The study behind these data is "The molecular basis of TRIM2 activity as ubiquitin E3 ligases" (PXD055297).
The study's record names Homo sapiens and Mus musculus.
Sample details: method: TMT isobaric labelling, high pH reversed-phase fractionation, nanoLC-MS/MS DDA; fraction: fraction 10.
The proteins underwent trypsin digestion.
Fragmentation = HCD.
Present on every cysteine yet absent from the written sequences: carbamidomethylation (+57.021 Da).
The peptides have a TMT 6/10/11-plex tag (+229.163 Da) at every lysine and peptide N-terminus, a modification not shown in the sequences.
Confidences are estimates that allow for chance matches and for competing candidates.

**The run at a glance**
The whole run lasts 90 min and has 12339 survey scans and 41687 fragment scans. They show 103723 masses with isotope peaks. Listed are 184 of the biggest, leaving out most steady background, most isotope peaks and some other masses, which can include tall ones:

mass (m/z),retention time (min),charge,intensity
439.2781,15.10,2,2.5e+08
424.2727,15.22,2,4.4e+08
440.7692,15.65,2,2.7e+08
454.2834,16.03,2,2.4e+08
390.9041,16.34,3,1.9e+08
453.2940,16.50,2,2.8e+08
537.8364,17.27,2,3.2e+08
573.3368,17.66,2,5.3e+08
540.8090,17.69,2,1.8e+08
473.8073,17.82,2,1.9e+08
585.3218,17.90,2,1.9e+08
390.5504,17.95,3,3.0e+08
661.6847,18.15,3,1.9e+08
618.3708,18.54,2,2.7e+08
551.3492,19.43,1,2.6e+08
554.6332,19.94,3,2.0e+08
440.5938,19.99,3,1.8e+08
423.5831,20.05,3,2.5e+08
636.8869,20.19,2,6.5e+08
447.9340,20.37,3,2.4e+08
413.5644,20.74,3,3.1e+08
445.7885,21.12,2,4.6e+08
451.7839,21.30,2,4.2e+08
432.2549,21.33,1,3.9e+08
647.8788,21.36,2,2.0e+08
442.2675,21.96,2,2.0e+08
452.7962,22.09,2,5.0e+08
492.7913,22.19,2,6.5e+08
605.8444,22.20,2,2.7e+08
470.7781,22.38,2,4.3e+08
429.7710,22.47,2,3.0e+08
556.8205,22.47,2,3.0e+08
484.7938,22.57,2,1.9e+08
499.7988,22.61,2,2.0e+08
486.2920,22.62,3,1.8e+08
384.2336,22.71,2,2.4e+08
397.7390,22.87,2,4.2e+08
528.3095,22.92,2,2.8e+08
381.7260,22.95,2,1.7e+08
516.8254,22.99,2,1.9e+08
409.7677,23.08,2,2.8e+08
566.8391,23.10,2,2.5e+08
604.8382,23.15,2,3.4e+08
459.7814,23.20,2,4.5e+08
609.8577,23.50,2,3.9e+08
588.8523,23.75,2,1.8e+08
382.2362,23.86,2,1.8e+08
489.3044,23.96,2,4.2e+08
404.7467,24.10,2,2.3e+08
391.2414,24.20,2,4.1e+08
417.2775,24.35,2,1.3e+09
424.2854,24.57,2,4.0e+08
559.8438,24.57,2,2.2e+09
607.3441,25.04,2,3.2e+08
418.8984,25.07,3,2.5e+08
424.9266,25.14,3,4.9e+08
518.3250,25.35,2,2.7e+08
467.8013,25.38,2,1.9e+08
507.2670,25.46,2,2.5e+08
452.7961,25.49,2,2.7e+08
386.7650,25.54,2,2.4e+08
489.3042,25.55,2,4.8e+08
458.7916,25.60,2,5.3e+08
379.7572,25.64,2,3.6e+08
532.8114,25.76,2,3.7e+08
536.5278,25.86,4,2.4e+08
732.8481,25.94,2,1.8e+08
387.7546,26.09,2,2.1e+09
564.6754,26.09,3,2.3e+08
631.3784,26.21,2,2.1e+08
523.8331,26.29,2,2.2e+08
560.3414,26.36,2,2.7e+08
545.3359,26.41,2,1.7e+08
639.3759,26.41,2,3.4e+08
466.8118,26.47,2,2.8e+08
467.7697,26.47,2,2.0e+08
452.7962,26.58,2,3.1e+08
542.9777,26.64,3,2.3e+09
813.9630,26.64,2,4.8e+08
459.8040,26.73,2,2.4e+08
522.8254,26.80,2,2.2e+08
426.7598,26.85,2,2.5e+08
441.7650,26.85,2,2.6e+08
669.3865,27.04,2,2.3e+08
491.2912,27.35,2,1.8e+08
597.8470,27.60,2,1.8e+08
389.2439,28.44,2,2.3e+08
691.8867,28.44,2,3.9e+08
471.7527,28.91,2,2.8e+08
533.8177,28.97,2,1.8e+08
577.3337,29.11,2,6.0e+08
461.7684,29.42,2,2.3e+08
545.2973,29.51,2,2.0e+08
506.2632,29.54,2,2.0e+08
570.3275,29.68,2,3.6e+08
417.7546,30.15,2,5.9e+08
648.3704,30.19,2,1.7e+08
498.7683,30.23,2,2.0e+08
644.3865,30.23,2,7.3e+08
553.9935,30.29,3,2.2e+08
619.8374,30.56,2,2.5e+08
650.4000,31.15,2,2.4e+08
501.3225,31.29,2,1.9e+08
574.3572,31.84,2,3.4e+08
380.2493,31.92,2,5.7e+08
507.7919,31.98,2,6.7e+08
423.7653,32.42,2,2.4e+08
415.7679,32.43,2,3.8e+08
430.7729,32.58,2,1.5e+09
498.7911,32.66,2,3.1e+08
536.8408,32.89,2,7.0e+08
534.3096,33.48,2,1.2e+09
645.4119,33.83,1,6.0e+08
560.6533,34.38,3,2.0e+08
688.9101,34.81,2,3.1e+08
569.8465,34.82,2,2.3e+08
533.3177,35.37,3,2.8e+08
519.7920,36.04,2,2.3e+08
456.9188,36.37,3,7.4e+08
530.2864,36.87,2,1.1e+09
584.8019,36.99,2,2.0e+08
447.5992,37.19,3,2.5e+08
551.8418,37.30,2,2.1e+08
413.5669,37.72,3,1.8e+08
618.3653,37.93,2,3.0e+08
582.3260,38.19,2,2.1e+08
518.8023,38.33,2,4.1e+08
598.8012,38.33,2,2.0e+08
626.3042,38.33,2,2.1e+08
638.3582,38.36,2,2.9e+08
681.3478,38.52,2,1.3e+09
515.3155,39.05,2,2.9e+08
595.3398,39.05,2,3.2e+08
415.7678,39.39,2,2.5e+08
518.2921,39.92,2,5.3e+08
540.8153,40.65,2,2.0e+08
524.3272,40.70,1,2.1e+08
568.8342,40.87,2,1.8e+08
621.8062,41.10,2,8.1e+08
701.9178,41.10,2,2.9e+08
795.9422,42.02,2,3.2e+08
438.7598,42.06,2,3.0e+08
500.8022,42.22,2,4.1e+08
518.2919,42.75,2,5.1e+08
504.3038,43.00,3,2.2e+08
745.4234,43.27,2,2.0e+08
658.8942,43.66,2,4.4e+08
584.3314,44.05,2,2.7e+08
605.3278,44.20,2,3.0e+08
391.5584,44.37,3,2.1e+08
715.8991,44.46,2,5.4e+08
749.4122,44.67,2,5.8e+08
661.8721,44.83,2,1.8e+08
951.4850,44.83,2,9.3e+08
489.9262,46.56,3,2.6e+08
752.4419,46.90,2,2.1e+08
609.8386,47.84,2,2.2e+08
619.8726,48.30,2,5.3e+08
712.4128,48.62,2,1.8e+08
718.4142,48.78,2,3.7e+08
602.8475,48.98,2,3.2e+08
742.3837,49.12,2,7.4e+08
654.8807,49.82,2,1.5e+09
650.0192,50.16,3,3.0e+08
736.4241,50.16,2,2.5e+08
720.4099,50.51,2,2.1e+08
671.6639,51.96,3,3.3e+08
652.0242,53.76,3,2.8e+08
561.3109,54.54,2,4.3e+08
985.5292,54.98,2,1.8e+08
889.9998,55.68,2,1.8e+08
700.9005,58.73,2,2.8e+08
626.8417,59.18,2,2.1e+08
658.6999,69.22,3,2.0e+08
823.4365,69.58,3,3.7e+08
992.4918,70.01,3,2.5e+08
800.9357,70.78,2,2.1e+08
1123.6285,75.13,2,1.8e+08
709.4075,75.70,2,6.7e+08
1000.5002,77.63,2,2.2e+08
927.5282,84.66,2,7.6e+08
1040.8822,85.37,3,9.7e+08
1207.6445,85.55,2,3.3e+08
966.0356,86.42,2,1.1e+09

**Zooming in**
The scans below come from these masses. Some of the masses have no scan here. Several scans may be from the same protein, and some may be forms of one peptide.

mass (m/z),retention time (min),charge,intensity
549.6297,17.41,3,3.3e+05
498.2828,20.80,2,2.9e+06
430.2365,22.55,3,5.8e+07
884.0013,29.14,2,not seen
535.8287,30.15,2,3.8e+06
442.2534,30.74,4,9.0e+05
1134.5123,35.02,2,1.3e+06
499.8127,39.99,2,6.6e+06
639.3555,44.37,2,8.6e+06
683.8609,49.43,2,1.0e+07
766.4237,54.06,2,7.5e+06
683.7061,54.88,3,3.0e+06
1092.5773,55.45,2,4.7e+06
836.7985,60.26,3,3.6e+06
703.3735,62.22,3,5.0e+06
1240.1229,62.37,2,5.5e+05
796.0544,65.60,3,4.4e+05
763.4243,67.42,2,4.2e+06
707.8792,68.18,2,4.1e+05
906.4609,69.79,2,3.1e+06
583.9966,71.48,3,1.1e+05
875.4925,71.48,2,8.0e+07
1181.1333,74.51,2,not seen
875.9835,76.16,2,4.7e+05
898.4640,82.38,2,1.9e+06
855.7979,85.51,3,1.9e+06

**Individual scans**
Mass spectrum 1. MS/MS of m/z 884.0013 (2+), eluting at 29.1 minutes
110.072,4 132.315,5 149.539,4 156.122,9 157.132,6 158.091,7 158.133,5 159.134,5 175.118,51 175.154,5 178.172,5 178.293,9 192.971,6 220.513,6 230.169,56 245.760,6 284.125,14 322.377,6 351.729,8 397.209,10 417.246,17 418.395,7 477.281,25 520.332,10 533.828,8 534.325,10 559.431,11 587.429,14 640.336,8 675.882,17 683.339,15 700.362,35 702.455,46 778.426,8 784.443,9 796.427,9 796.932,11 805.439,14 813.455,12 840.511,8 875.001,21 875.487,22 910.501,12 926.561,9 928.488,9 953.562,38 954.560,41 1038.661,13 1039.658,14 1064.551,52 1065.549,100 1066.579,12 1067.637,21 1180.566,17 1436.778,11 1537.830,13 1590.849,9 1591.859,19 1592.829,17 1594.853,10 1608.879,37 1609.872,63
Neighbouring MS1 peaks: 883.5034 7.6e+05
Shortlist:
1. KDHNIPGELER isolated at M+1 (prob. 99%)
Peak assignments: 110.072 = imm(H) | 158.091 = y1-NH3 | 175.118 = y1 | 230.169 = whole tag | 284.125 = PGE internal | 397.209 = IPGE internal | 417.246 = y3 | 533.828 = b5 2+ | 534.325 = b5 2+ 13C | 559.431 = a1 | 587.429 = b1 | 683.339 = y6-NH3 | 700.362 = y6 | 702.455 = b2 | 796.427 = y7-NH3 | 813.455 = y7 | 875.001 = p-NH3 2+ | 953.562 = b4 | 954.560 = b4 13C | 1064.551 = y9 | 1065.549 = y9 13C | 1591.859 = b10

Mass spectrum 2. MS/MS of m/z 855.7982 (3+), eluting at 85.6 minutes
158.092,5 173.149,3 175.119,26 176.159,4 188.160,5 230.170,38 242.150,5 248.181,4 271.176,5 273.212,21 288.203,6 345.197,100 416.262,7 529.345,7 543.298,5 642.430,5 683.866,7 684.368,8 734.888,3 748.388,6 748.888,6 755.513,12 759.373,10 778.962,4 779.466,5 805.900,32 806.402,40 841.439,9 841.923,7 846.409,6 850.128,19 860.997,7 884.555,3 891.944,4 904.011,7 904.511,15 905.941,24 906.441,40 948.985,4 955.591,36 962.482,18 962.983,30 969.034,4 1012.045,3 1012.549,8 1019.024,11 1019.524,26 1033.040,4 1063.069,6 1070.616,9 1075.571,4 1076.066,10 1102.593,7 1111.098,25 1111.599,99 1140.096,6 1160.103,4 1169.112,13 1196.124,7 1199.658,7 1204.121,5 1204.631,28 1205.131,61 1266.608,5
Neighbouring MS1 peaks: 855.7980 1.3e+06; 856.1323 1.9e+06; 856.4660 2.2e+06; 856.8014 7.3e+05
Shortlist:
1. DPTSESYKEDAELLLQIR (prob. 99%)
Peak assignments: 158.092 = y1-NH3 | 175.119 = y1 | 230.170 = whole tag | 242.150 = LQ internal | 271.176 = y2-NH3 | 288.203 = y2 | 345.197 = b1 | 416.262 = y3 | 529.345 = y4 | 543.298 = b3 | 642.430 = y5 | 683.866 = b8 2+ | 684.368 = b8 2+ 13C | 748.388 = b9 2+ | 748.888 = b9 2+ 13C | 755.513 = y6 | 759.373 = b5 | 778.962 = y11 2+ | 779.466 = y11 2+ 13C | 805.900 = b10 2+ | 806.402 = b10 2+ 13C | 846.409 = b6 | 850.128 = p-NH3 3+ | 884.555 = y7 | 904.011 = y13 2+ | 904.511 = y13 2+ 13C | 905.941 = b12 2+ | 906.441 = b12 2+ 13C | 955.591 = y8 | 962.482 = b13 2+ | 962.983 = b13 2+ 13C | 1012.045 = y15 2+ | 1012.549 = y15 2+ 13C | 1019.024 = b14 2+ | 1019.524 = b14 2+ 13C | 1070.616 = y9 | 1075.571 = b15 2+ | 1102.593 = y17-NH3 2+ | 1111.098 = y17 2+ | 1199.658 = y10

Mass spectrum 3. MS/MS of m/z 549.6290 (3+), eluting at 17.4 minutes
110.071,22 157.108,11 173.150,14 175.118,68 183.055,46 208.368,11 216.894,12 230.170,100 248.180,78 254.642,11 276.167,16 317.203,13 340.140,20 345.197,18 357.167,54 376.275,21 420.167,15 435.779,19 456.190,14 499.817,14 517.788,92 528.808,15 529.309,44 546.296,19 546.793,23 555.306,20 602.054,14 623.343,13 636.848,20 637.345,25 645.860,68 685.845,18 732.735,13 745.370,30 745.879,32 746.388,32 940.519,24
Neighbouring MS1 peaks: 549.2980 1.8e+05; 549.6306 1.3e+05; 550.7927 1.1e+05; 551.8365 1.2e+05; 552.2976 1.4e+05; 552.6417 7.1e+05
Shortlist: not identified

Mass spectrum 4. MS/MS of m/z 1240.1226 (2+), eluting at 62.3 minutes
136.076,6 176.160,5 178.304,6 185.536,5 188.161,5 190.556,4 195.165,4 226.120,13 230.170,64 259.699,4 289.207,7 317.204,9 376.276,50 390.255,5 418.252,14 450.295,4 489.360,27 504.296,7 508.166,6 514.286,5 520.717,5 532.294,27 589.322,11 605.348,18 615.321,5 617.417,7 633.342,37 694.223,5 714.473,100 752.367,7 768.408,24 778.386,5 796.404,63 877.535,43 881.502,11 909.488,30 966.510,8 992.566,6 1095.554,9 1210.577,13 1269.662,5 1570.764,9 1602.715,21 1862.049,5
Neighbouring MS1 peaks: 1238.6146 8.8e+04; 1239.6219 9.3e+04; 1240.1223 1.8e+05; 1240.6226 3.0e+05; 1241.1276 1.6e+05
Shortlist:
1. STNTYIGEDNYDYPQIK (prob. 99%)
Peak assignments: 136.076 = imm(Y) | 226.120 = PQ internal | 230.170 = whole tag | 289.207 = a1 | 317.204 = b1 | 376.276 = y1 | 390.255 = a2 | 418.252 = b2 | 489.360 = y2 | 504.296 = a3 | 508.166 = DNYD internal | 514.286 = b3-H2O | 532.294 = b3 | 605.348 = a4 | 617.417 = y3 | 633.342 = b4 | 714.473 = y4 | 768.408 = a5 | 796.404 = b5 | 877.535 = y5 | 909.488 = b6 | 966.510 = b7 | 992.566 = y6 | 1095.554 = b8 | 1210.577 = b9 | 1269.662 = y8 | 1570.764 = y11 | 1602.715 = b12

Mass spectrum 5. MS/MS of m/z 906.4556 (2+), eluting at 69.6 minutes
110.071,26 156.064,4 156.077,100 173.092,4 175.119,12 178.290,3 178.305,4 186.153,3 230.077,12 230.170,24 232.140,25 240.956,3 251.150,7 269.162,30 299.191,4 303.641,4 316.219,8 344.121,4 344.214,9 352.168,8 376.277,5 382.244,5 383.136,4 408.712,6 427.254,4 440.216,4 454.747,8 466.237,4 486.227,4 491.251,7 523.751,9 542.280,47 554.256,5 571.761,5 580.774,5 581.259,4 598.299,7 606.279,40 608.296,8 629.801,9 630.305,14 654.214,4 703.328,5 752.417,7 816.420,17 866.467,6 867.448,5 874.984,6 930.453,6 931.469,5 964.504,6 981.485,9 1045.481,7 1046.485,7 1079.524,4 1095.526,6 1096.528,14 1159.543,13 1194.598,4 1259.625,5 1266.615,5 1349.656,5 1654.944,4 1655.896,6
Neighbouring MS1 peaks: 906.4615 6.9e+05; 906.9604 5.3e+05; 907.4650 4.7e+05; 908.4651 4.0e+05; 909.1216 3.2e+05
Shortlist:
1. NM[+15.9949]DPLNDNVATLLH (prob. 90%)
Peak assignments: 110.071 = imm(H) | 156.077 = y1 | 173.092 = AT internal | 230.077 = ND internal | 230.170 = whole tag | 251.150 = y2-H2O | 269.162 = y2 | 316.219 = a1 | 344.121 = NDN internal | 344.214 = b1 | 382.244 = y3 | 427.254 = b2-CH4SO | 440.216 = DPLN internal | 491.251 = b2 | 542.280 = b3-CH4SO | 554.256 = PLNDN internal | 606.279 = b3 | 703.328 = b4 | 752.417 = b5-CH4SO | 816.420 = b5 | 930.453 = b6 | 981.485 = b7-CH4SO | 1045.481 = b7 | 1046.485 = b7 13C | 1095.526 = b8-CH4SO | 1159.543 = b8 | 1194.598 = b9-CH4SO

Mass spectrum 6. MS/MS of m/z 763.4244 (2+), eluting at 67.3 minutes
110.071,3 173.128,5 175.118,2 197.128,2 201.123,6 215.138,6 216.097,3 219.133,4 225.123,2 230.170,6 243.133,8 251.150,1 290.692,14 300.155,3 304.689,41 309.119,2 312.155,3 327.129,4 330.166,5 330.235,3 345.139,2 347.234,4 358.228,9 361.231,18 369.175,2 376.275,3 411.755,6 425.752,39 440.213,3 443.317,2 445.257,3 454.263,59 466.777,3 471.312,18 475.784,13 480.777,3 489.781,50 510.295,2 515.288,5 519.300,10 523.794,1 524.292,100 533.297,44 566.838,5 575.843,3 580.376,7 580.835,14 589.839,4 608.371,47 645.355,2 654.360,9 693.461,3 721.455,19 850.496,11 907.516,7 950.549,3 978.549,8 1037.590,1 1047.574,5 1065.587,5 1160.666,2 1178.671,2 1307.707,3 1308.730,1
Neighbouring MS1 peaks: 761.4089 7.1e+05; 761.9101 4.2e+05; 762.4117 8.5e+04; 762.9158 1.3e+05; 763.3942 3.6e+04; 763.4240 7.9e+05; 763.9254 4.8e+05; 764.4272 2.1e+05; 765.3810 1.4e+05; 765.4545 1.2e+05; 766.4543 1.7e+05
Shortlist:
1. QLHLEGASLELS (prob. 50%)
2. QLHIEGASLELS (prob. 50%)
Peak assignments (top candidate): 110.071 = imm(H) | 201.123 = y2-H2O | 215.138 = LE-CO internal | 216.097 = GAS internal | 219.133 = y2 | 225.123 = LE-H2O internal | 230.170 = whole tag | 243.133 = LE internal | 251.150 = LH internal | 300.155 = LEG internal | 330.166 = y3-H2O | 330.235 = a1 | 345.139 = EGAS internal | 358.228 = b1 | 443.317 = a2 | 445.257 = b6-H2O 2+ | 454.263 = b6 2+ | 471.312 = b2 | 480.777 = b7-H2O 2+ | 489.781 = b7 2+ | 524.292 = b8-H2O 2+ | 533.297 = b8 2+ | 580.376 = a3 | 580.835 = b9-H2O 2+ | 589.839 = b9 2+ | 608.371 = b3 | 645.355 = b10-H2O 2+ | 654.360 = b10 2+ | 693.461 = a4 | 721.455 = b4 | 850.496 = b5 | 907.516 = b6 | 978.549 = b7 | 1037.590 = a8 | 1047.574 = b8-H2O | 1065.587 = b8 | 1160.666 = b9-H2O | 1178.671 = b9 | 1307.707 = b10

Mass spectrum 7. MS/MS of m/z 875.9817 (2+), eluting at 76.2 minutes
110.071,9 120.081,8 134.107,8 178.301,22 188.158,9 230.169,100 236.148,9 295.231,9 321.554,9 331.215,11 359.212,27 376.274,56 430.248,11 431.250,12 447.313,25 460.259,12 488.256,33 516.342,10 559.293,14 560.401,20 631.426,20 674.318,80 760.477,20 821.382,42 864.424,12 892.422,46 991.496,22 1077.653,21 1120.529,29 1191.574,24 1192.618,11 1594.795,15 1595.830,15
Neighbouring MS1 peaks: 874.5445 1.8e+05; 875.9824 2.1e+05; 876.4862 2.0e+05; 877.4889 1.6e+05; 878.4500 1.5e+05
Shortlist:
1. EQ[+0.9840]ADFAVEALAK (prob. 99%)
Peak assignments: 120.081 = imm(F) | 230.169 = whole tag | 331.215 = a1 | 359.212 = b1 | 376.274 = y1 | 447.313 = y2 | 460.259 = a2 | 488.256 = b2 | 559.293 = b3 | 560.401 = y3 | 631.426 = y4 | 674.318 = b4 | 760.477 = y5 | 821.382 = b5 | 864.424 = a6 | 892.422 = b6 | 991.496 = b7 | 1077.653 = y8 | 1120.529 = b8 | 1191.574 = b9

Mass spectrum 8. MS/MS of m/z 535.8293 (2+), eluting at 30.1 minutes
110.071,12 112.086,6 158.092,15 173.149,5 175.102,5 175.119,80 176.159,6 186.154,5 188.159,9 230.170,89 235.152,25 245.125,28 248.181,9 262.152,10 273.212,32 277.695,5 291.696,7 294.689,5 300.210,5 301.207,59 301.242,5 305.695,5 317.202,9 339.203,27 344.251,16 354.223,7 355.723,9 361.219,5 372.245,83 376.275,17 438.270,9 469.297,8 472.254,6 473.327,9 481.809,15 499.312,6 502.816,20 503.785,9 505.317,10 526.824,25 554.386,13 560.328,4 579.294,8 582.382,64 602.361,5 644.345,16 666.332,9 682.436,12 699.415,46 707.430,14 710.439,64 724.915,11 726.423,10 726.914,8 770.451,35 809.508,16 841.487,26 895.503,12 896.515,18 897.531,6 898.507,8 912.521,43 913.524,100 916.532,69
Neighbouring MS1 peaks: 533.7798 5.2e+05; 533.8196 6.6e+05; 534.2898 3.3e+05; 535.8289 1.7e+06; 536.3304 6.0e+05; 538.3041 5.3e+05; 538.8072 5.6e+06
Shortlist:
1. AAPLQVSR (prob. 99%)
Peak assignments: 112.086 = imm(R-NH3) | 158.092 = y1-NH3 | 175.119 = y1 | 230.170 = whole tag | 245.125 = y2-NH3 | 262.152 = y2 | 273.212 = a1 | 301.207 = b1 | 339.203 = PLQ internal | 344.251 = a2 | 361.219 = y3 | 372.245 = b2 | 438.270 = PLQV internal | 469.297 = b3 | 472.254 = y4-NH3 | 526.824 = p-H2O 2+ | 554.386 = a4 | 582.382 = b4 | 602.361 = y5 | 699.415 = y6 | 710.439 = b5 | 770.451 = y7 | 809.508 = b6

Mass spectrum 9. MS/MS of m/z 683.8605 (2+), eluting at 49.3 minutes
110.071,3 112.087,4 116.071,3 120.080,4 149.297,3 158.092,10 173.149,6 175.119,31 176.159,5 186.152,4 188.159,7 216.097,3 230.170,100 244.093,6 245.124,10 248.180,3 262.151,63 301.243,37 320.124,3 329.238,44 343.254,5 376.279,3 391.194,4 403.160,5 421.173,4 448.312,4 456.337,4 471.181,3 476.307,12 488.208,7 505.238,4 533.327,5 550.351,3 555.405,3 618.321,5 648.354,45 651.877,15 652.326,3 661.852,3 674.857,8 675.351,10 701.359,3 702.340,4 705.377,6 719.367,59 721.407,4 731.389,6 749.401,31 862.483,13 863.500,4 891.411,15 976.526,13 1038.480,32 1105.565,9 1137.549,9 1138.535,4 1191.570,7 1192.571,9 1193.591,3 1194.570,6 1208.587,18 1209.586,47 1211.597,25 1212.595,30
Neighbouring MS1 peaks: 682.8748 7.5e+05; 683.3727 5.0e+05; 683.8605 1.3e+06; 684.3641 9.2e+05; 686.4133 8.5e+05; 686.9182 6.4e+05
Shortlist:
1. VFGDTLNESR (prob. 99%)
Peak assignments: 112.087 = imm(R-NH3) | 120.080 = imm(F) | 158.092 = y1-NH3 | 175.119 = y1 | 216.097 = NE-CO internal | 230.170 = whole tag | 244.093 = NE internal | 245.124 = y2-NH3 | 262.151 = y2 | 301.243 = a1 | 320.124 = FGD internal | 329.238 = b1 | 391.194 = y3 | 421.173 = FGDT internal | 448.312 = a2 | 476.307 = b2 | 488.208 = y4-NH3 | 505.238 = y4 | 533.327 = b3 | 618.321 = y5 | 648.354 = b4 | 674.857 = p-H2O 2+ | 675.351 = p-NH3 2+ | 701.359 = y6-H2O | 702.340 = y6-NH3 | 719.367 = y6 | 721.407 = a5 | 731.389 = b5-H2O | 749.401 = b5 | 862.483 = b6 | 891.411 = y8 | 976.526 = b7 | 1038.480 = y9 | 1105.565 = b8

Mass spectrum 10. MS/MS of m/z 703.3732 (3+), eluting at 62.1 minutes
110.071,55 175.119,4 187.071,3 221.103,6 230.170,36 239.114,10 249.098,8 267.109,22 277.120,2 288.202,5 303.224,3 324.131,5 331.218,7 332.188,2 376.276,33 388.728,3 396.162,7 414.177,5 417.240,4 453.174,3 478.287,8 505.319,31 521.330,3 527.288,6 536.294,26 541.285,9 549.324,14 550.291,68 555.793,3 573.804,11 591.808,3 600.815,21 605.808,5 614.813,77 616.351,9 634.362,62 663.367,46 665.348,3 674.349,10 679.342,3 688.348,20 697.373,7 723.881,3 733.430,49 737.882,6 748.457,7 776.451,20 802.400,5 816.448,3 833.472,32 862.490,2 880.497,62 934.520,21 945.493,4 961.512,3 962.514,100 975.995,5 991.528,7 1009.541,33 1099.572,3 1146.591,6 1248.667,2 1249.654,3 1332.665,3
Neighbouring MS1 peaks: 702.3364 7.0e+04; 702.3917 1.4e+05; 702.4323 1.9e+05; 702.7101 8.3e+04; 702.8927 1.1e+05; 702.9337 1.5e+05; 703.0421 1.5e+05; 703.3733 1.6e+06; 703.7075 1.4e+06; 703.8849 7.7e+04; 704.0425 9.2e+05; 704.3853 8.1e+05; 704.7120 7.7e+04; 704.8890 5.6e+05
Shortlist:
1. TFANLGEHEFVEEK (prob. 99%)
Peak assignments: 110.071 = imm(H) | 187.071 = GE internal | 230.170 = whole tag | 239.114 = EH-CO internal | 249.098 = EH-H2O internal | 267.109 = EH internal | 277.120 = EF internal | 303.224 = a1 | 324.131 = GEH internal | 331.218 = b1 | 376.276 = y1 | 414.177 = HEF internal | 453.174 = GEHE internal | 478.287 = b2 | 505.319 = y2 | 521.330 = a3 | 541.285 = b8-H2O 2+ | 549.324 = b3 | 550.291 = b8 2+ | 573.804 = y7 2+ | 605.808 = b9-H2O 2+ | 614.813 = b9 2+ | 616.351 = y3-H2O | 634.362 = y3 | 663.367 = b4 | 679.342 = b10-H2O 2+ | 688.348 = b10 2+ | 697.373 = p-H2O 3+ | 733.430 = y4 | 737.882 = b11 2+ | 748.457 = a5 | 776.451 = b5 | 802.400 = b12 2+ | 816.448 = b6-NH3 | 833.472 = b6 | 862.490 = y5-H2O | 880.497 = y5 | 934.520 = a7 | 945.493 = b7-NH3 | 962.514 = b7 | 991.528 = y6-H2O | 1009.541 = y6 | 1099.572 = b8 | 1146.591 = y7 | 1332.665 = y9

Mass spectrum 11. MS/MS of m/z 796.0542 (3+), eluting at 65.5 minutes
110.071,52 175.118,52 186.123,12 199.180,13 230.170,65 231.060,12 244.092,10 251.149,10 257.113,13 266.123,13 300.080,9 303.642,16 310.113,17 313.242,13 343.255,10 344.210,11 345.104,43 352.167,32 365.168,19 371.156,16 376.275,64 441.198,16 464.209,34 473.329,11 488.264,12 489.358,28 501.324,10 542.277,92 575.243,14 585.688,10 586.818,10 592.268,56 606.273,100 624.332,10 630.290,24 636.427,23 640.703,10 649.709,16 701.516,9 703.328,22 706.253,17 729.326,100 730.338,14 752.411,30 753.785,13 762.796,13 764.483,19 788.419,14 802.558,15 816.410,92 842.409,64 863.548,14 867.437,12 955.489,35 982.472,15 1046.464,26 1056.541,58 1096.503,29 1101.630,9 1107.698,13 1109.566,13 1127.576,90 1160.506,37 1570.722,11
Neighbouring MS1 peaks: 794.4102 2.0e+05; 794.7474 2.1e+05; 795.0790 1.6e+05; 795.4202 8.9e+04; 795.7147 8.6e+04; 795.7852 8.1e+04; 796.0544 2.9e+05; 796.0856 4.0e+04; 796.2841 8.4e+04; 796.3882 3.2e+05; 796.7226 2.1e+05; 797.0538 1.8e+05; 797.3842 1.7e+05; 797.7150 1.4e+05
Relative to scan 5, the neutral mass is about 574.24 Da heavier. Shared peaks include scan 5's b1, b3, b4 and b5.
Shortlist:
1. NM[+15.9949]DPLN[+0.9840]DNVATLLHQSSDR (prob. 85%)
2. NM[+15.9949]DPLNDN[+0.9840]VATLLHQSSDR (prob. 5%)
Peak assignments (top candidate): 110.071 = imm(H) | 175.118 = y1 | 230.170 = whole tag | 231.060 = N[+0.9840]D internal | 251.149 = LH internal | 266.123 = HQ internal | 344.210 = b1 | 345.104 = N[+0.9840]DN internal | 365.168 = y6 2+ | 441.198 = DPLN[+0.9840] internal | 464.209 = y4 | 542.277 = b3-CH4SO | 575.243 = y5-NH3 | 592.268 = y5 | 606.273 = b3 | 703.328 = b4 | 729.326 = y6 | 752.411 = b5-CH4SO | 788.419 = a5 | 816.410 = b5 | 842.409 = y7 | 867.437 = b6-CH4SO | 955.489 = y8 | 1046.464 = b7 | 1056.541 = y9 | 1096.503 = b8-CH4SO | 1109.566 = y10-H2O | 1127.576 = y10 | 1160.506 = b8

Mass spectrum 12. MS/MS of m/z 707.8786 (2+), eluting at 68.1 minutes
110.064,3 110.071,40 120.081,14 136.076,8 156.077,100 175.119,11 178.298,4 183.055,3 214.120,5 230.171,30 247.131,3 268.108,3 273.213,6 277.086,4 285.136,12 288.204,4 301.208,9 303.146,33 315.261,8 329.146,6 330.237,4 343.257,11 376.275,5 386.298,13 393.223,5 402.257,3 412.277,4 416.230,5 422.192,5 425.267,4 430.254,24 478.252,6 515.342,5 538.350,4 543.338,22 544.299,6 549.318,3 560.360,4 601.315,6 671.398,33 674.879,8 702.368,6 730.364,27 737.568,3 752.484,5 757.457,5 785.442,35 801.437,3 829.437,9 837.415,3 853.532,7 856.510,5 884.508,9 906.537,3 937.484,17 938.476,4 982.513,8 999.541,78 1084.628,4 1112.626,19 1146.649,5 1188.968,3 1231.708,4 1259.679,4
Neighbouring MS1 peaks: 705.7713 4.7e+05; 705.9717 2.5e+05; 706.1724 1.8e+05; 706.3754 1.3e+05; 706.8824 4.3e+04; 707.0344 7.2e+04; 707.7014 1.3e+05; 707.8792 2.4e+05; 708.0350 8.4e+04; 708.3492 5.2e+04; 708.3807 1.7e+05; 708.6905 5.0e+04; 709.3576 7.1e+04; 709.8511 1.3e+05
Shortlist:
1. AELQNVDLFH (prob. 99%)
Peak assignments: 110.071 = imm(H) | 120.081 = imm(F) | 156.077 = y1 | 214.120 = NV internal | 230.171 = whole tag | 273.213 = a1 | 285.136 = y2-H2O | 301.208 = b1 | 303.146 = y2 | 329.146 = NVD internal | 402.257 = a2 | 416.230 = y3 | 430.254 = b2 | 515.342 = a3 | 543.338 = b3 | 671.398 = b4 | 785.442 = b5 | 856.510 = a6 | 884.508 = b6 | 982.513 = b7-NH3 | 999.541 = b7 | 1084.628 = a8 | 1112.626 = b8 | 1259.679 = b9

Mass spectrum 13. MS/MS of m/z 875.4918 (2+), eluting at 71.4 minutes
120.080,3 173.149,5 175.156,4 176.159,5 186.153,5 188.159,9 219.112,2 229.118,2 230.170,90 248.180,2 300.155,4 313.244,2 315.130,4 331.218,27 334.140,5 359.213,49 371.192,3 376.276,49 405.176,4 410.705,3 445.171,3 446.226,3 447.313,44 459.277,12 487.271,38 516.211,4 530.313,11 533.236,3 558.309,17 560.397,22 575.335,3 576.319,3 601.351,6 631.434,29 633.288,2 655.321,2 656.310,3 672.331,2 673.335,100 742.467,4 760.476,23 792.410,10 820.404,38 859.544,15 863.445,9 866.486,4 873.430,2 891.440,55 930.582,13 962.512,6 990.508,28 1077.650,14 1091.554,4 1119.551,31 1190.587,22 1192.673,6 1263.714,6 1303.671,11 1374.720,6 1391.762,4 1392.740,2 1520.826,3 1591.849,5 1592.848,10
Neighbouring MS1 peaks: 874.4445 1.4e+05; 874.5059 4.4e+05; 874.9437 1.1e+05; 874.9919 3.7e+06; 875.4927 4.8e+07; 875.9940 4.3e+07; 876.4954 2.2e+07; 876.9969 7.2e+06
Against scan 7, this peptide measures about 0.98 Da lighter. The peaks in common include that scan's b1, y1, y2, y3, y4, y5 and y8. Moved by the same mass: that scan's b2 to 487.271, b3 to 558.309, b4 to 673.335, b5 to 820.404, b6 to 891.440.
Shortlist:
1. EQADFAVEALAK (prob. 99%)
Peak assignments: 120.080 = imm(F) | 219.112 = FA internal | 229.118 = VE internal | 230.170 = whole tag | 300.155 = AVE internal | 315.130 = QAD internal | 331.218 = a1 | 334.140 = ADF internal | 359.213 = b1 | 371.192 = AVEA internal | 376.276 = y1 | 405.176 = ADFA internal | 447.313 = y2 | 459.277 = a2 | 487.271 = b2 | 530.313 = a3 | 558.309 = b3 | 560.397 = y3 | 631.434 = y4 | 655.321 = b4-H2O | 656.310 = b4-NH3 | 673.335 = b4 | 742.467 = y5-H2O | 760.476 = y5 | 792.410 = a5 | 820.404 = b5 | 859.544 = y6 | 863.445 = a6 | 866.486 = p-H2O 2+ | 873.430 = b6-H2O | 891.440 = b6 | 930.582 = y7 | 962.512 = a7 | 990.508 = b7 | 1077.650 = y8 | 1091.554 = a8 | 1119.551 = b8 | 1190.587 = b9 | 1192.673 = y9 | 1263.714 = y10 | 1303.671 = b10 | 1374.720 = b11 | 1391.762 = y11

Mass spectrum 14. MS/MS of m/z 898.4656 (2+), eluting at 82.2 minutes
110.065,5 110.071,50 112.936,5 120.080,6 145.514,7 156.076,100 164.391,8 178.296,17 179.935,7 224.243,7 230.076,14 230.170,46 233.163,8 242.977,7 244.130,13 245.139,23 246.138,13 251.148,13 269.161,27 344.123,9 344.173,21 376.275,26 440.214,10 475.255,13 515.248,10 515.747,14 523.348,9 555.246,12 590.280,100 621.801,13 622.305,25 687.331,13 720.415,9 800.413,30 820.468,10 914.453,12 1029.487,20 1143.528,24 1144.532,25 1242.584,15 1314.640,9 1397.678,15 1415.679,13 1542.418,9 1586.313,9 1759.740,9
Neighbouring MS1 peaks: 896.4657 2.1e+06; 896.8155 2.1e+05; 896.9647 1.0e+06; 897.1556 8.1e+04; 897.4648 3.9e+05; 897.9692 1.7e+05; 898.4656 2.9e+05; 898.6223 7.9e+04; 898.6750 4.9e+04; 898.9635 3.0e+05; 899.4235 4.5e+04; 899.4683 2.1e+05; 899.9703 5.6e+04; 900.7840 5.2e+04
Compared with scan 5, this peptide measures about 15.98 Da lighter. The peaks in common include that scan's y1 and y2. Shifted by that mass: scan 5's b6 to 914.453, b7 to 1029.487.
Shortlist:
1. NMDPLNDNVATLLH (prob. 99%)
Peak assignments: 110.071 = imm(H) | 156.076 = y1 | 230.076 = ND internal | 230.170 = whole tag | 251.148 = y2-H2O | 269.161 = y2 | 440.214 = DPLN internal | 475.255 = b2 | 590.280 = b3 | 687.331 = b4 | 800.413 = b5 | 914.453 = b6 | 1029.487 = b7 | 1143.528 = b8 | 1144.532 = b8 13C | 1242.584 = b9

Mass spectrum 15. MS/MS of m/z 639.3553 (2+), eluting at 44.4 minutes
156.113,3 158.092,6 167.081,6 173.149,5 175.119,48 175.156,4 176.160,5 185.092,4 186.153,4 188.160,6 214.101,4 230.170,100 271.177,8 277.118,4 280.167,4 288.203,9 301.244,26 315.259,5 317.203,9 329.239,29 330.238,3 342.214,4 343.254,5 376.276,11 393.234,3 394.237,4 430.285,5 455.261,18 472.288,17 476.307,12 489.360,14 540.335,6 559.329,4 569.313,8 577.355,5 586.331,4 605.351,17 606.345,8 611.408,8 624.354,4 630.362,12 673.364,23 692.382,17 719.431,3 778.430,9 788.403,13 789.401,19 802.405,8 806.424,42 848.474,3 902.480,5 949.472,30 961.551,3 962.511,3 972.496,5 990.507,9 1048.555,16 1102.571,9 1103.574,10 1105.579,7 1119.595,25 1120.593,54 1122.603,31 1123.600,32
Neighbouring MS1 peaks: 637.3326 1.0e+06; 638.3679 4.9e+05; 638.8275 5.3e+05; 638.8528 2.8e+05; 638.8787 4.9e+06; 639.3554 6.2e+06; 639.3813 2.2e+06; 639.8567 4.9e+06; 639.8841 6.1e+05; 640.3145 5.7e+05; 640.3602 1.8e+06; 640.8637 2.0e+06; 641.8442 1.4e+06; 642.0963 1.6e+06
Shortlist:
1. VFESNPSIR (prob. 99%)
Peak assignments: 158.092 = y1-NH3 | 167.081 = PS-H2O internal | 175.119 = y1 | 185.092 = PS internal | 230.170 = whole tag | 271.177 = y2-NH3 | 277.118 = FE internal | 288.203 = y2 | 301.244 = a1 | 329.239 = b1 | 455.261 = y4-NH3 | 472.288 = y4 | 476.307 = b2 | 577.355 = a3 | 586.331 = y5 | 605.351 = b3 | 673.364 = y6 | 692.382 = b4 | 778.430 = a5 | 789.401 = b5-NH3 | 802.405 = y7 | 806.424 = b5 | 949.472 = y8 | 962.511 = a7 | 972.496 = b7-H2O | 990.507 = b7

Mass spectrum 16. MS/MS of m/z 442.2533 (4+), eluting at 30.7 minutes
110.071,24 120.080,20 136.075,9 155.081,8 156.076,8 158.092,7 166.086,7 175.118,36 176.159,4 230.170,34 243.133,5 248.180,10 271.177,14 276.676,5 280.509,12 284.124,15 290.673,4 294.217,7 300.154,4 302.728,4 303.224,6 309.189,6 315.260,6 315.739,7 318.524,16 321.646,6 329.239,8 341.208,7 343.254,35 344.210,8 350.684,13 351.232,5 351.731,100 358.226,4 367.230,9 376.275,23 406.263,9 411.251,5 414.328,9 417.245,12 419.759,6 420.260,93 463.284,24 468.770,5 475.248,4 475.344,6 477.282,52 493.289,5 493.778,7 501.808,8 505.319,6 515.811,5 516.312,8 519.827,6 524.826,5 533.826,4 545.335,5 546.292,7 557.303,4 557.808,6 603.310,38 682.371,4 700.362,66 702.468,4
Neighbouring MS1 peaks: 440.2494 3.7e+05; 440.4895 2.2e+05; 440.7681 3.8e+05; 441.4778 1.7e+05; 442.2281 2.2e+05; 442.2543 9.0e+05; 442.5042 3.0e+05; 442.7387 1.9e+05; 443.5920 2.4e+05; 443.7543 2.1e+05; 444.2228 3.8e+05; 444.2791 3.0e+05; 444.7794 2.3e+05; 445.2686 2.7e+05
Shortlist:
1. KDHNIPGELER (prob. 99%)
Peak assignments: 110.071 = imm(H) | 155.081 = PG internal | 158.092 = y1-NH3 | 175.118 = y1 | 230.170 = whole tag | 243.133 = EL internal | 280.509 = b3 3+ | 284.124 = PGE internal | 294.217 = b1 2+ | 300.154 = GEL internal | 318.524 = b4 3+ | 350.684 = y6 2+ | 351.731 = b2 2+ | 411.251 = b3-H2O 2+ | 417.245 = y3 | 420.260 = b3 2+ | 468.770 = b4-NH3 2+ | 477.282 = b4 2+ | 533.826 = b5 2+ | 546.292 = y4 | 603.310 = y5 | 700.362 = y6

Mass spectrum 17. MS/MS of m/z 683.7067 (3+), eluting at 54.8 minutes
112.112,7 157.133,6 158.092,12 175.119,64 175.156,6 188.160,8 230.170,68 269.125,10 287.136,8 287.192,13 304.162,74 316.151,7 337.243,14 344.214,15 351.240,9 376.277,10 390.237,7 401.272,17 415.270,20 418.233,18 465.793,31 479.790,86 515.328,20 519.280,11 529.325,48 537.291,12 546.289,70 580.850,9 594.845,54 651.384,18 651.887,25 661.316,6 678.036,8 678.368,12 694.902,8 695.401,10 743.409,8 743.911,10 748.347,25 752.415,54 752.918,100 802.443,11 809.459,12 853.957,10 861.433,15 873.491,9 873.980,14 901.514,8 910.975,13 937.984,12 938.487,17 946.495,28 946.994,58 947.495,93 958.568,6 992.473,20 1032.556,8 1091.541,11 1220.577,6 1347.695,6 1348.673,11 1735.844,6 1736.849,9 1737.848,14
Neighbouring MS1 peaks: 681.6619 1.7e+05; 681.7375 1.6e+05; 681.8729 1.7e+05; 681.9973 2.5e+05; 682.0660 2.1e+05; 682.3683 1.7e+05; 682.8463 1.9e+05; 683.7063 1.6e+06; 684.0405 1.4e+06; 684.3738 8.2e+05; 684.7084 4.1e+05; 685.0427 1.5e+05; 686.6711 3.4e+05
Shortlist:
1. NKQEVMISDLEER (prob. 99%)
Peak assignments: 158.092 = y1-NH3 | 175.119 = y1 | 230.170 = whole tag | 287.136 = y2-NH3 | 304.162 = y2 | 316.151 = ISD internal | 344.214 = b1 | 351.240 = b2 2+ | 415.270 = b3 2+ | 479.790 = b4 2+ | 529.325 = b5 2+ | 546.289 = y4 | 594.845 = b6 2+ | 651.384 = b7 2+ | 651.887 = b7 2+ 13C | 661.316 = y5 | 678.036 = p-NH3 3+ | 678.368 = p-NH3 3+ 13C | 694.902 = b8 2+ | 695.401 = b8 2+ 13C | 743.409 = b9-H2O 2+ | 743.911 = b9-NH3 2+ | 748.347 = y6 | 752.415 = b9 2+ | 861.433 = y7 | 958.568 = b4 | 992.473 = y8 | 1091.541 = y9 | 1220.577 = y10

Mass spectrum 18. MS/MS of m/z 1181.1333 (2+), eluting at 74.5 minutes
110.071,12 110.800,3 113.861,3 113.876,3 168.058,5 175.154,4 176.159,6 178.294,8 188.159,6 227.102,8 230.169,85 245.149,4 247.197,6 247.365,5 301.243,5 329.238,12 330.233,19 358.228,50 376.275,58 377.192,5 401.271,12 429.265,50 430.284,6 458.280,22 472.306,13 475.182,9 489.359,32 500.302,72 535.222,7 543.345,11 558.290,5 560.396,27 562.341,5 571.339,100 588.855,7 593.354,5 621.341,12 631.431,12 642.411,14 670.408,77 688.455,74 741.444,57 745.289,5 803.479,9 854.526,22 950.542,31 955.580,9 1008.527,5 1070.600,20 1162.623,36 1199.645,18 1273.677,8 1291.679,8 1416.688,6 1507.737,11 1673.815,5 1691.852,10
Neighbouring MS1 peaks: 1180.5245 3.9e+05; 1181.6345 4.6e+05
Shortlist:
1. QAAAVALTDEPDFDGAALK (prob. 99%)
Peak assignments: 227.102 = EP internal | 230.169 = whole tag | 330.233 = a1 | 358.228 = b1 | 376.275 = y1 | 401.271 = a2 | 429.265 = b2 | 472.306 = a3 | 475.182 = PDFD internal | 489.359 = y2 | 500.302 = b3 | 543.345 = a4 | 560.396 = y3 | 571.339 = b4 | 631.431 = y4 | 642.411 = a5 | 670.408 = b5 | 688.455 = y5 | 741.444 = b6 | 803.479 = y6 | 854.526 = b7 | 950.542 = y7 | 955.580 = b8 | 1070.600 = b9 | 1162.623 = y9 | 1199.645 = b10 | 1291.679 = y10 | 1507.737 = y12 | 1673.815 = b14 | 1691.852 = y14

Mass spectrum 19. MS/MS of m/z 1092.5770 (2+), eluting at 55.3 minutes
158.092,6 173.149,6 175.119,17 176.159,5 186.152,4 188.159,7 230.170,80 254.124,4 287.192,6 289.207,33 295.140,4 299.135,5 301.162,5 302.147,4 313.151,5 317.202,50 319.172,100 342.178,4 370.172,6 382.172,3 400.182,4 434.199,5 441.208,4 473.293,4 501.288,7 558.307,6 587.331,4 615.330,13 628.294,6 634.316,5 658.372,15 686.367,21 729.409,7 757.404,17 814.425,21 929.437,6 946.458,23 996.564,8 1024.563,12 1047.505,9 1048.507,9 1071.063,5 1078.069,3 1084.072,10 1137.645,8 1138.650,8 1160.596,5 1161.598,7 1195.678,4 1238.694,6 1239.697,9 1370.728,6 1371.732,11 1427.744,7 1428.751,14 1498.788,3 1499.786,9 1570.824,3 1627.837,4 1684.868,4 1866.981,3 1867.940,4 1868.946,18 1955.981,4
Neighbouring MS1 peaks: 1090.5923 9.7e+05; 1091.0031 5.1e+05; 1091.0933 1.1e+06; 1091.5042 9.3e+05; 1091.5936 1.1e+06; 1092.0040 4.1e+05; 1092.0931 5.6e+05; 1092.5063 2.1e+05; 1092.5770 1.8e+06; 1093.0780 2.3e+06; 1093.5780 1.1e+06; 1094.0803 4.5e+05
Shortlist:
1. SPSGGAAGPLLTPSQSLDGSR (prob. 99%)
Peak assignments: 158.092 = y1-NH3 | 175.119 = y1 | 230.170 = whole tag | 289.207 = a1 | 295.140 = PSQ-H2O internal | 299.135 = PSGG internal | 301.162 = y3-H2O | 302.147 = y3-NH3 | 313.151 = PSQ internal | 317.202 = b1 | 319.172 = y3 | 370.172 = PSGGA internal | 400.182 = PSQS internal | 434.199 = y4 | 441.208 = PSGGAA internal | 473.293 = a3 | 501.288 = b3 | 558.307 = b4 | 587.331 = a5 | 615.330 = b5 | 628.294 = PSQSLD internal | 634.316 = y6 | 658.372 = a6 | 686.367 = b6 | 729.409 = a7 | 757.404 = b7 | 814.425 = b8 | 929.437 = y9-NH3 | 946.458 = y9 | 996.564 = a10 | 1024.563 = b10 | 1047.505 = y10 | 1048.507 = y10 13C | 1084.072 = p-NH3 2+ | 1137.645 = b11 | 1138.650 = b11 13C | 1160.596 = y11 | 1161.598 = y11 13C | 1238.694 = b12 | 1239.697 = b12 13C | 1370.728 = y13 | 1427.744 = y14 | 1498.788 = y15 | 1867.940 = y20

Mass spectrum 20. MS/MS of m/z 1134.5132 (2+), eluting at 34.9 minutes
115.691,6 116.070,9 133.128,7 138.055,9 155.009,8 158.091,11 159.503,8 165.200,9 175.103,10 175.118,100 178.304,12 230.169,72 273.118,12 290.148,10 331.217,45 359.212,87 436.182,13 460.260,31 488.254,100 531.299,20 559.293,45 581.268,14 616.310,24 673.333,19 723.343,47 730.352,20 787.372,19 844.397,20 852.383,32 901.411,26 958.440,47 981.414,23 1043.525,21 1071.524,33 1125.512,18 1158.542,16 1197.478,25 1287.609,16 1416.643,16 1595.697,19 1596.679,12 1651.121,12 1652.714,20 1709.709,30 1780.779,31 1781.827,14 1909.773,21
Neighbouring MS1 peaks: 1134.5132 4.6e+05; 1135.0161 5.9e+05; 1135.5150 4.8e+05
Shortlist:
1. EEAGGGGGGGISEEEAAQYDR (prob. 99%)
Peak assignments: 158.091 = y1-NH3 | 175.118 = y1 | 230.169 = whole tag | 273.118 = y2-NH3 | 290.148 = y2 | 331.217 = a1 | 359.212 = b1 | 436.182 = y3-NH3 | 460.260 = a2 | 488.254 = b2 | 531.299 = a3 | 559.293 = b3 | 581.268 = y4 | 616.310 = b4 | 673.333 = b5 | 723.343 = y6 | 730.352 = b6 | 787.372 = b7 | 844.397 = b8 | 852.383 = y7 | 901.411 = b9 | 958.440 = b10 | 981.414 = y8 | 1043.525 = a11 | 1071.524 = b11 | 1125.512 = p-H2O 2+ | 1158.542 = b12 | 1287.609 = b13 | 1416.643 = b14 | 1595.697 = y16 | 1652.714 = y17 | 1709.709 = y18 | 1780.779 = y19

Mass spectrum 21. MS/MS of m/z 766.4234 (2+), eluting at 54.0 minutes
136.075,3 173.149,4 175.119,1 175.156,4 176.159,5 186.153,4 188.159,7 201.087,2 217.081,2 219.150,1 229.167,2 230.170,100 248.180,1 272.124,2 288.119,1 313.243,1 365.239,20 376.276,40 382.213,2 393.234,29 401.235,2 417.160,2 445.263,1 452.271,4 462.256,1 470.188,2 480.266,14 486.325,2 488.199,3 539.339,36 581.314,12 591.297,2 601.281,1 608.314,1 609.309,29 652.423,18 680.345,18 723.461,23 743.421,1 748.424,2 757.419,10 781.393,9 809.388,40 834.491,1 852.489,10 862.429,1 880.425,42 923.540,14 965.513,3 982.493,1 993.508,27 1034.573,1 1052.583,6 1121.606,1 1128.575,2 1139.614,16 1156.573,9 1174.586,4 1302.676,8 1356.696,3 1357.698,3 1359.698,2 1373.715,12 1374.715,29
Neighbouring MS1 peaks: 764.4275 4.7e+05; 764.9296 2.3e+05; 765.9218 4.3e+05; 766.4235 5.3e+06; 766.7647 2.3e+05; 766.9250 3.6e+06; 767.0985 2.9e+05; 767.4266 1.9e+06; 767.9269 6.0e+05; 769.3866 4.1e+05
Shortlist:
1. YSEAEALYK (prob. 99%)
Peak assignments: 136.075 = imm(Y) | 201.087 = EA internal | 217.081 = SE internal | 230.170 = whole tag | 272.124 = AEA internal | 288.119 = SEA internal | 365.239 = a1 | 376.276 = y1 | 393.234 = b1 | 417.160 = SEAE internal | 452.271 = a2 | 462.256 = b2-H2O | 480.266 = b2 | 539.339 = y2 | 581.314 = a3 | 591.297 = b3-H2O | 609.309 = b3 | 652.423 = y3 | 680.345 = b4 | 723.461 = y4 | 757.419 = p-H2O 2+ | 781.393 = a5 | 809.388 = b5 | 834.491 = y5-H2O | 880.425 = b6 | 923.540 = y6 | 965.513 = a7 | 993.508 = b7 | 1034.573 = y7-H2O | 1052.583 = y7 | 1121.606 = y8-H2O | 1128.575 = a8 | 1139.614 = y8 | 1156.573 = b8

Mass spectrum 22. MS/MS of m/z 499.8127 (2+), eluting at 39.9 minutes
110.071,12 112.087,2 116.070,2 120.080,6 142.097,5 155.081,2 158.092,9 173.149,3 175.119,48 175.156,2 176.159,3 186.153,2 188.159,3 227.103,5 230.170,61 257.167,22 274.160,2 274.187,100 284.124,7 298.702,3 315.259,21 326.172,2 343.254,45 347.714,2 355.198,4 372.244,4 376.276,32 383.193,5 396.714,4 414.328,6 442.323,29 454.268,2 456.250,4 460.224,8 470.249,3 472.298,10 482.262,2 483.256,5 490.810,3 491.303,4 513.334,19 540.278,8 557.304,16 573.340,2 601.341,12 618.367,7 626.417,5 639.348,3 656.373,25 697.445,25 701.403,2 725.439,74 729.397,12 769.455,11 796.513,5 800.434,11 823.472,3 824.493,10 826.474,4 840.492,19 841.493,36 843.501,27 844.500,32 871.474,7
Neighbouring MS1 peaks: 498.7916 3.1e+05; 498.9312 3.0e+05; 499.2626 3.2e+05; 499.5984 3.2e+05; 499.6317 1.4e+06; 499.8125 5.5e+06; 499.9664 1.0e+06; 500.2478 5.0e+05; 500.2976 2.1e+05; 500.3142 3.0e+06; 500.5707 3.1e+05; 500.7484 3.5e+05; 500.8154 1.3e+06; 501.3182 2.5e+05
Shortlist: unidentified
Several fragments fit a peptide of similar m/z: LEEQAALHK [z=3] - 376.276 = y1 | 472.298 = b2 | 513.334 = y2 | 601.341 = b3 | 626.417 = y3 | 729.397 = b4 | 800.434 = b5 | 871.474 = b6

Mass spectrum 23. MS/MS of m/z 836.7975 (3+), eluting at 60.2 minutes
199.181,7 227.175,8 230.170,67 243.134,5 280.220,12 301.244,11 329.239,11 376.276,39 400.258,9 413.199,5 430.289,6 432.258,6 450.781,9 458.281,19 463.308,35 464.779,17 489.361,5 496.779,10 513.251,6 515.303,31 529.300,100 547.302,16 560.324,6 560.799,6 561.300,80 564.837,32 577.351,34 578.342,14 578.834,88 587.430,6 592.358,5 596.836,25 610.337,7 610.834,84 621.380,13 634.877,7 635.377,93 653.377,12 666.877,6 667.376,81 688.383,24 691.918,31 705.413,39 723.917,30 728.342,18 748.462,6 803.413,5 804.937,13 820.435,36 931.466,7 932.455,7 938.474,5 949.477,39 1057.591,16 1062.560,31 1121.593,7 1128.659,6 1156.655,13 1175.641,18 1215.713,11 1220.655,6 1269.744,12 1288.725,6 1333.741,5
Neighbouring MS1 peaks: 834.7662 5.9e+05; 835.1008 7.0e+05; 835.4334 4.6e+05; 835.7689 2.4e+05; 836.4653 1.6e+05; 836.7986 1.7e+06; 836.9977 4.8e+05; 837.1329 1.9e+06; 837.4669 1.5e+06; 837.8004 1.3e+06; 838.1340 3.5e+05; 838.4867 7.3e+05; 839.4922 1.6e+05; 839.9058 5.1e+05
Shortlist:
1. KM[+15.9949]EEEVLLLEDQNSK (prob. 99%)
Peak assignments: 199.181 = LL-CO internal | 227.175 = LL internal | 230.170 = whole tag | 243.134 = LE internal | 376.276 = y1 | 432.258 = b3 2+ | 463.308 = y2 | 496.779 = b4 2+ | 560.324 = y3-NH3 | 561.300 = b5 2+ | 577.351 = y3 | 587.430 = b1 | 610.834 = b6 2+ | 667.376 = b7 2+ | 688.383 = y4-NH3 | 705.413 = y4 | 723.917 = b8 2+ | 803.413 = y5-NH3 | 820.435 = y5 | 931.466 = y6-H2O | 932.455 = y6-NH3 | 949.477 = y6 | 1057.591 = b5-CH4SO | 1062.560 = y7 | 1121.593 = b5 | 1156.655 = b6-CH4SO | 1175.641 = y8 | 1220.655 = b6 | 1269.744 = b7-CH4SO | 1288.725 = y9 | 1333.741 = b7

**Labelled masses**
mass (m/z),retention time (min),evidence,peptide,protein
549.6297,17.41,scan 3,unknown,-
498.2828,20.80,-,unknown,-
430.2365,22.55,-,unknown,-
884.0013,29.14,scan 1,KDHNIPGELER isolated at M+1,Myh10
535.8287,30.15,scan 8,AAPLQVSR,Klc4
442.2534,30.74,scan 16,KDHNIPGELER,Myh10
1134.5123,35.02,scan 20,EEAGGGGGGGISEEEAAQYDR,Sae1
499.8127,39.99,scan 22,unknown,-
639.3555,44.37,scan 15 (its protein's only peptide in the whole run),VFESNPSIR,Nrf1 (rests on one peptide)
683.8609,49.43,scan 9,VFGDTLNESR,Kctd12 (or a close relative)
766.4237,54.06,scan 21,YSEAEALYK,Klc4
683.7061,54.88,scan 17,NKQEVMISDLEER,Myh10
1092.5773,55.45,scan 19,SPSGGAAGPLLTPSQSLDGSR,Kctd12
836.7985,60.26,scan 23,KM[+15.9949]EEEVLLLEDQNSK,Myh10
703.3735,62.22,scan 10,TFANLGEHEFVEEK,Sae1
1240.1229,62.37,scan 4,STNTYIGEDNYDYPQIK,Dcaf5
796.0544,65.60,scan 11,NM[+15.9949]DPLN[+0.9840]DNVATLLHQSSDR (site uncertain),Myh10
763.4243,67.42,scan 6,QLHLEGASLELS (I or L uncertain),Myh10
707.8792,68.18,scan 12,AELQNVDLFH,Plod1
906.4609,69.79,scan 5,NM[+15.9949]DPLNDNVATLLH,Myh10
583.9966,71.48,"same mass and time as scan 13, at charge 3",EQADFAVEALAK,Myh10 (or a close relative)
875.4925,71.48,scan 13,EQADFAVEALAK,Myh10 (or a close relative)
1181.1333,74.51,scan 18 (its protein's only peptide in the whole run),QAAAVALTDEPDFDGAALK,Utp3 (rests on one peptide)
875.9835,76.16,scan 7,EQ[+0.9840]ADFAVEALAK,Myh10 (or a close relative)
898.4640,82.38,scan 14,NMDPLNDNVATLLH,Myh10
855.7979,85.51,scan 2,DPTSESYKEDAELLLQIR,Sae1

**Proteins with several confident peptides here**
- Scans 1, 5, 6, 7, 11, 13, 14, 16, 17 and 23: 7 peptides of Myosin-10 (Myh10, Q61879). These scans cover residues 206-216, 415-426, 595-613, 982-996, 1030-1042 and 1945-1956 of its 1976 residues. 1 of the peptides could also come from a close relative.
- Scans 2, 10 and 20: 3 peptides of SUMO-activating enzyme subunit 1 (Sae1, Q9R1T2). These scans cover residues 5-25, 169-182 and 260-277 of its 350 residues.
- Scans 8 and 21: 2 peptides of Kinesin light chain 4 (Klc4, Q9DBS5). These scans cover residues 395-403 and 599-606 of its 619 residues.
- Scans 9 and 19: 2 peptides of BTB/POZ domain-containing protein KCTD12 (Kctd12, Q6WVG3). These scans cover residues 187-207 and 250-259 of its 327 residues. 1 of the peptides could also come from a close relative.